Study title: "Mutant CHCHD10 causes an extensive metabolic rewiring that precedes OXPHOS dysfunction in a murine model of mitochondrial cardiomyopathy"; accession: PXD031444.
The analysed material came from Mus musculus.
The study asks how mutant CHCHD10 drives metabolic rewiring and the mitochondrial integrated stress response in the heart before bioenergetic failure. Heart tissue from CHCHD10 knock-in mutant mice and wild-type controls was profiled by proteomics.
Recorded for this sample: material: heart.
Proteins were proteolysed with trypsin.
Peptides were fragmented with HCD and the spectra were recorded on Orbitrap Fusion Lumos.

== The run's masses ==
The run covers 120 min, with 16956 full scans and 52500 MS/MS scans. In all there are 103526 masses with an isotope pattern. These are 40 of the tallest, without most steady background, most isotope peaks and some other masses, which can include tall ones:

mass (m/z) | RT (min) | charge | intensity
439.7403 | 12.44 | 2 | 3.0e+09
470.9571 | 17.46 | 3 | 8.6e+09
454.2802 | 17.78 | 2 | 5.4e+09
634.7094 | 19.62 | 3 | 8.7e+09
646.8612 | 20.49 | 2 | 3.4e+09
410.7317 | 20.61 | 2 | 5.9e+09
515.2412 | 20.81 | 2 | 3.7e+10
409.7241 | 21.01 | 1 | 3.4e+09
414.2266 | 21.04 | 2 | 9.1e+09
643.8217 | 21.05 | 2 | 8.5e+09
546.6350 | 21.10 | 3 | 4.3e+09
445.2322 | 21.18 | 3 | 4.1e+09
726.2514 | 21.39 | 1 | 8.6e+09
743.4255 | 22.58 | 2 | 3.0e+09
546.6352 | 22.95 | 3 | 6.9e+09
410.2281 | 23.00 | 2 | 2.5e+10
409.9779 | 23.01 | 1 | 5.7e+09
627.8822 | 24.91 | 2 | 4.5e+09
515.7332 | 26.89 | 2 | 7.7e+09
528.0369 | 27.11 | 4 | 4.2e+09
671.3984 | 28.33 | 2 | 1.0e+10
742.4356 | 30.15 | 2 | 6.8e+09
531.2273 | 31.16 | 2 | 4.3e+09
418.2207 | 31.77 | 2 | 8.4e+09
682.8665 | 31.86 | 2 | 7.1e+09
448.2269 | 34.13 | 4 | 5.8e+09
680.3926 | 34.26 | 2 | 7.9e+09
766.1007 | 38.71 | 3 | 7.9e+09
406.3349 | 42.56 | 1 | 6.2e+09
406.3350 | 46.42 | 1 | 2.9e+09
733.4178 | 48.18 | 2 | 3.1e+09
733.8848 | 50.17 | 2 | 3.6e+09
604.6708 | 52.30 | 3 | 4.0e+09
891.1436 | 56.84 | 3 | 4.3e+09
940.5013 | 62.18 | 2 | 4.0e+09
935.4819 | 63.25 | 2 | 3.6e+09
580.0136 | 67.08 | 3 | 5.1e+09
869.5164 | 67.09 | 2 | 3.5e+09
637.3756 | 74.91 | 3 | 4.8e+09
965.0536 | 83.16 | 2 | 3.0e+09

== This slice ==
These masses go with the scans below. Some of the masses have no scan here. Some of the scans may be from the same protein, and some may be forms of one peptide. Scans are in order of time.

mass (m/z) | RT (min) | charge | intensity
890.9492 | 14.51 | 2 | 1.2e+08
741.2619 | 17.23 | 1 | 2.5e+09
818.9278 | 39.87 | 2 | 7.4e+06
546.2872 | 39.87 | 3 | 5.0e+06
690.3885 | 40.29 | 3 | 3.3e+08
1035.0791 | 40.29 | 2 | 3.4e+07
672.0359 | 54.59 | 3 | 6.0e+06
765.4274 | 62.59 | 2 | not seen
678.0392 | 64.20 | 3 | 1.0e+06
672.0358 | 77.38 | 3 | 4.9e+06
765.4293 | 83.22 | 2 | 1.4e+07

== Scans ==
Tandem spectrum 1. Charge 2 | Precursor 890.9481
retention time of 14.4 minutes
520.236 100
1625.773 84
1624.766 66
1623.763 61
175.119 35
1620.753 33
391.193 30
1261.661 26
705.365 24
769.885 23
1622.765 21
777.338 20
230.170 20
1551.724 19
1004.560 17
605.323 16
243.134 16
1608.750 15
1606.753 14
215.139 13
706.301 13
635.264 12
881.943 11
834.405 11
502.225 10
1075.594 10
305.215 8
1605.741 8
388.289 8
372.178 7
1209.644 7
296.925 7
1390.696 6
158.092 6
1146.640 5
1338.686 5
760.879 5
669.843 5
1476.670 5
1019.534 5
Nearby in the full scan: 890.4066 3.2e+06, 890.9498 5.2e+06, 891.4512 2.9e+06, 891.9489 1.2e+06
Marked peaks: y1-NH3 at 158.092; y1 at 175.119; a2 at 215.139; b2 at 243.134; cleaved tag at 305.215; b3 at 372.178; y3 at 391.193; y4-H2O at 502.225; y4 at 520.236; y8^2+ at 605.323; y5 at 635.264; y9^2+ at 669.843; y10^2+ at 705.365; y6 at 706.301; y11-H2O^2+ at 760.879; y11^2+ at 769.885; y7 at 777.338; y12^2+ at 834.405; precursor-H2O^2+ at 881.943; b6 at 1004.560; b7 at 1075.594; b8 at 1146.640; y8 at 1209.644; b9 at 1261.661; y9 at 1338.686; b10 at 1390.696
First choice: LEEAEK[+304.2071]AADESER
Estimated confidence: firm
Lower-ranked matches: n/a
Source protein: Tropomyosin alpha-1 chain (Tpm1, P58771) (or a close relative)

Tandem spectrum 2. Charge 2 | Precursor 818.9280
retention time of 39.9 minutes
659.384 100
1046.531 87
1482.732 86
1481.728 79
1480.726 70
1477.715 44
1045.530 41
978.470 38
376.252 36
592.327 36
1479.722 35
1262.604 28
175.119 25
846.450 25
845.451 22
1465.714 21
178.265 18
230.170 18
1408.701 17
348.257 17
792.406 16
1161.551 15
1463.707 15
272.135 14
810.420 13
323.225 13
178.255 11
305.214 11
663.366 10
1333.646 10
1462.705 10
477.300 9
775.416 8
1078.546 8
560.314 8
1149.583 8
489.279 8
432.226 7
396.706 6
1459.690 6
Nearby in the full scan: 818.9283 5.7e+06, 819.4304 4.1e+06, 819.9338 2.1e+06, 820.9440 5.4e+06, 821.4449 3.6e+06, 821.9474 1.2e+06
Marked peaks: y1 at 175.119; y2-NH3 at 272.135; cleaved tag at 305.214; a1 at 348.257; b1 at 376.252; b2 at 477.300; y4 at 489.279; y5 at 560.314; b3 at 592.327; y6 at 659.384; b4 at 663.366; b5 at 792.406; precursor-NH3^2+ at 810.420; y8 at 845.451; b7 at 978.470; y10 at 1045.530
First choice: [+304.2071]-ATDAEADVASLNR
Estimated confidence: firm
Lower-ranked matches: n/a
Source protein: Tropomyosin alpha-1 chain (Tpm1, P58771) (or a close relative)

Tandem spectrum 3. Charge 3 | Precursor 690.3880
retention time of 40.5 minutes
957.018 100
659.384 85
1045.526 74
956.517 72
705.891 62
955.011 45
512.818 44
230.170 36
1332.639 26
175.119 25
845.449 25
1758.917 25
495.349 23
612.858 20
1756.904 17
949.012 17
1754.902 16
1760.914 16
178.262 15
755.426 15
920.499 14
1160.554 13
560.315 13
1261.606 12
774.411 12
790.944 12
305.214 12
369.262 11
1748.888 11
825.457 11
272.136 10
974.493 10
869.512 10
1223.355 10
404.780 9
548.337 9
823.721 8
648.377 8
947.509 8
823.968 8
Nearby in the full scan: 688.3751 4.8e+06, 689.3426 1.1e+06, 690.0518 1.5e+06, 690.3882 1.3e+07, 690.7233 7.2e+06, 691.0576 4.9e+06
Against scan 2, the neutral mass is about 432.30 Da heavier. Recurring here: that scan's y1, y5, y6, y8 and y10.
Marked peaks: y1 at 175.119; y2-NH3 at 272.136; cleaved tag at 305.214; b1^2+ at 369.262; b2^2+ at 404.780; b4^2+ at 512.818; b5^2+ at 548.337; y5 at 560.315; b6^2+ at 612.858; b7^2+ at 648.377; y6 at 659.384; b8^2+ at 705.891; b9^2+ at 755.426; y7 at 774.411; b10^2+ at 790.944; b11-H2O^2+ at 825.457; y8 at 845.449; y9 at 974.493; y10 at 1045.526; y11 at 1160.554; y12 at 1261.606; y13 at 1332.639
First choice: [+304.2071]-K[+304.2071]ATDAEADVASLNR
Estimated confidence: firm
Lower-ranked matches: n/a
Source protein: Tropomyosin alpha-1 chain (Tpm1, P58771) (or a close relative)

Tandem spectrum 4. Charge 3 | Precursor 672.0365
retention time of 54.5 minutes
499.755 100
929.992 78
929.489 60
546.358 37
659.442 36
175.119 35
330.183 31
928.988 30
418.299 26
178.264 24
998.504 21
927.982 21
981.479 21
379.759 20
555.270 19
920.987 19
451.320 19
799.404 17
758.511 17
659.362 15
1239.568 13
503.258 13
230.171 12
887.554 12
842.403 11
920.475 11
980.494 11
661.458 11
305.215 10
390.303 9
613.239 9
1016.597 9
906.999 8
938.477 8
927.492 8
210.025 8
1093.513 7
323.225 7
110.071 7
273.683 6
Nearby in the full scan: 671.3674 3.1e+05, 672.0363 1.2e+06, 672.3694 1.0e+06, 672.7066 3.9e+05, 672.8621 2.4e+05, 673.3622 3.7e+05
Marked peaks: y1 at 175.119; cleaved tag at 305.215; y5^2+ at 330.183; a1 at 390.303; b1 at 418.299; y8^2+ at 499.755; y4 at 503.258; b2 at 546.358; y9-H2O^2+ at 555.270; y5 at 659.362; b3 at 659.442; b4 at 758.511; b5 at 887.554; y8-H2O at 980.494; y8-NH3 at 981.479; y8 at 998.504; b6 at 1016.597; y10-NH3 at 1239.568
First choice: [+304.2071]-IQLVEEELD[-18.0106]RAQER
Estimated confidence: tentative
Lower-ranked matches: [+304.2071]-IQLVEEE[-18.0106]LDRAQER [speculative]
The site of the modification is ambiguous.
Source protein: Tropomyosin alpha-1 chain (Tpm1, P58771) (or a close relative)

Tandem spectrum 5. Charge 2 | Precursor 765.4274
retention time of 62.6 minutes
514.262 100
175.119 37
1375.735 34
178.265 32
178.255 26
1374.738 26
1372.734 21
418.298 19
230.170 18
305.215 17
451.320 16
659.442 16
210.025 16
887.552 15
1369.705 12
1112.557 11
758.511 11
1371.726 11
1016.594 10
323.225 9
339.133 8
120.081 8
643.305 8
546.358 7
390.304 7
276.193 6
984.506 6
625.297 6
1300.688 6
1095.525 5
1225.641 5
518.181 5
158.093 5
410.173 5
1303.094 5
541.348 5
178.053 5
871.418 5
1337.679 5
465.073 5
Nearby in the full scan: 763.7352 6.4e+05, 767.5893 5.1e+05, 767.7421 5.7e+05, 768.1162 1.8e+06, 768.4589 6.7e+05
Marked peaks: y1-NH3 at 158.093; y1 at 175.119; cleaved tag at 305.215; a1 at 390.304; b1 at 418.298; y4 at 514.262; b2 at 546.358; y5-H2O at 625.297; y5 at 643.305; b3 at 659.442; b4 at 758.511; y7 at 871.418; b5 at 887.552; y8 at 984.506; b6 at 1016.594; y9-NH3 at 1095.525; y9 at 1112.557
First choice: [+304.2071]-IQLVEEELD[-18.0106]R
Estimated confidence: tentative
Lower-ranked matches: [+304.2071]-IQLVEEE[-18.0106]LDR [speculative]
The site of the modification is ambiguous.
Source protein: Tropomyosin alpha-1 chain (Tpm1, P58771) (or a close relative)

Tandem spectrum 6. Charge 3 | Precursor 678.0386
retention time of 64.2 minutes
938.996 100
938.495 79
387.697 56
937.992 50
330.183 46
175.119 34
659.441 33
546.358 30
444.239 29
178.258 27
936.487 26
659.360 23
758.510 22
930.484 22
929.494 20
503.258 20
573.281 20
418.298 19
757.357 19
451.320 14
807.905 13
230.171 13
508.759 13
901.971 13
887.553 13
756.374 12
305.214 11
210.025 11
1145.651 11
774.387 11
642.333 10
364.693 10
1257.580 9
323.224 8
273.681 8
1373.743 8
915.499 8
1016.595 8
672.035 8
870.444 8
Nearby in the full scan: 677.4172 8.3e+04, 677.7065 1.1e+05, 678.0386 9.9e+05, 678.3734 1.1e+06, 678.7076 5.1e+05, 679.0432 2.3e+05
Marked peaks: y1 at 175.119; cleaved tag at 305.214; y5^2+ at 330.183; y6^2+ at 387.697; b1 at 418.298; y7^2+ at 444.239; y4 at 503.258; y8^2+ at 508.759; b2 at 546.358; y9^2+ at 573.281; y5-NH3 at 642.333; y5 at 659.360; b3 at 659.441; precursor-H2O^3+ at 672.035; y6-H2O at 756.374; y6-NH3 at 757.357; b4 at 758.510; y6 at 774.387; y13^2+ at 807.905; y7-NH3 at 870.444; b5 at 887.553; b13^2+ at 929.494; b6 at 1016.595; y10-NH3 at 1257.580; b9 at 1373.743
First choice: [+304.2071]-IQLVEEELDRAQER
Estimated confidence: firm
Lower-ranked matches: n/a
Source protein: Tropomyosin alpha-1 chain (Tpm1, P58771) (or a close relative)

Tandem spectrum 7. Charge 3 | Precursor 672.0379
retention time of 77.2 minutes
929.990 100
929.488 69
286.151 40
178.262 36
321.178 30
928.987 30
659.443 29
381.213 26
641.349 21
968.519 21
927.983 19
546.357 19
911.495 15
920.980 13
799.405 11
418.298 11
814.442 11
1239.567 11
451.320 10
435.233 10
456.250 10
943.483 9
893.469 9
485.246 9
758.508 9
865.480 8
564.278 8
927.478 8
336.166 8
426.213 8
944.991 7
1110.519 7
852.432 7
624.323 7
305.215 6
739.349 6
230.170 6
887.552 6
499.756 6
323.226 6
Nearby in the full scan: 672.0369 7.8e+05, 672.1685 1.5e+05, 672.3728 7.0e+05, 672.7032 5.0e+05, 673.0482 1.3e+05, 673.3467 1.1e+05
Relative to scan 6, this peptide measures about 18.00 Da lighter. The peaks in common include scan 6's b1, b2, b3, b4 and b5. Shifted by that mass, divided by the ion's charge: that scan's y4 to 485.246, y5 to 641.349, y5^2+ to 321.178, y7^2+ to 435.233, y8^2+ to 499.756.
Marked peaks: y2 at 286.151; cleaved tag at 305.215; y5^2+ at 321.178; b1 at 418.298; y7^2+ at 435.233; y4 at 485.246; y8^2+ at 499.756; b2 at 546.357; y9^2+ at 564.278; y5-NH3 at 624.323; y5 at 641.349; b3 at 659.443; y6-NH3 at 739.349; b4 at 758.508; y7-NH3 at 852.432; b5 at 887.552; b13-H2O^2+ at 911.495; y9-NH3 at 1110.519; y10-NH3 at 1239.567
First choice: [+304.2071]-IQLVEEELDRAQE[-18.0106]R
Estimated confidence: good
Lower-ranked matches: n/a
Source protein: Tropomyosin alpha-1 chain (Tpm1, P58771) (or a close relative)

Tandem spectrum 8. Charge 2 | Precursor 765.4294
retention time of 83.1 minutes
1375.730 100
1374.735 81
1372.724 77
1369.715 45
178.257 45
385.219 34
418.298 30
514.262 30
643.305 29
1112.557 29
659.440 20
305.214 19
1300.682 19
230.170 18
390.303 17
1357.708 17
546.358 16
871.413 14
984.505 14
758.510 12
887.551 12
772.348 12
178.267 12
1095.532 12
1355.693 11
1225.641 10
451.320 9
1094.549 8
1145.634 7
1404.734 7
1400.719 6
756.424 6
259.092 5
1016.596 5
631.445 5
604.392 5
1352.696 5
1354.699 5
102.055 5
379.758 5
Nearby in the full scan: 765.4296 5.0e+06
Compared with scan 7, the neutral mass is about 484.25 Da lighter. Recurring here: that scan's b1, b2, b3, b4 and b5.
Marked peaks: Imm-E at 102.055; cleaved tag at 305.214; y3 at 385.219; a1 at 390.303; b1 at 418.298; y4 at 514.262; b2 at 546.358; a3 at 631.445; y5 at 643.305; b3 at 659.440; precursor-H2O^2+ at 756.424; b4 at 758.510; y6 at 772.348; y7 at 871.413; b5 at 887.551; y8 at 984.505; b6 at 1016.596; y9-H2O at 1094.549; y9-NH3 at 1095.532; y9 at 1112.557; b7 at 1145.634
First choice: [+304.2071]-IQLVEEELD[-18.0106]R
Estimated confidence: good
Lower-ranked matches: n/a
Source protein: Tropomyosin alpha-1 chain (Tpm1, P58771) (or a close relative)

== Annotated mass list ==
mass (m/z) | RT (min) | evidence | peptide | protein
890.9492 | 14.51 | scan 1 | LEEAEK[+304.2071]AADESER | Tpm1 (or a close relative)
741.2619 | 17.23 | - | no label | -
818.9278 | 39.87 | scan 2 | [+304.2071]-ATDAEADVASLNR | Tpm1 (or a close relative)
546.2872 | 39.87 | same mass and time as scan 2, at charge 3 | [+304.2071]-ATDAEADVASLNR | Tpm1 (or a close relative)
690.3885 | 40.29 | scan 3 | [+304.2071]-K[+304.2071]ATDAEADVASLNR | Tpm1 (or a close relative)
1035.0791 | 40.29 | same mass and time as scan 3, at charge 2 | [+304.2071]-K[+304.2071]ATDAEADVASLNR | Tpm1 (or a close relative)
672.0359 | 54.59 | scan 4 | [+304.2071]-IQLVEEELD[-18.0106]RAQER (site uncertain) | Tpm1 (or a close relative)
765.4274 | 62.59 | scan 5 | [+304.2071]-IQLVEEELD[-18.0106]R (site uncertain) | Tpm1 (or a close relative)
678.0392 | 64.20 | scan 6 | [+304.2071]-IQLVEEELDRAQER | Tpm1 (or a close relative)
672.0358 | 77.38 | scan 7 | [+304.2071]-IQLVEEELDRAQE[-18.0106]R | Tpm1 (or a close relative)
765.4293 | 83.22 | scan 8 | [+304.2071]-IQLVEEELD[-18.0106]R | Tpm1 (or a close relative)

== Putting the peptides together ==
- Scans 1, 2, 3, 4, 5, 6, 7 and 8: 5 peptides of Tropomyosin alpha-1 chain (Tpm1, P58771). These scans cover residues 77-90, 92-105 and 113-125 of its 284 residues. Each could also come from a close relative.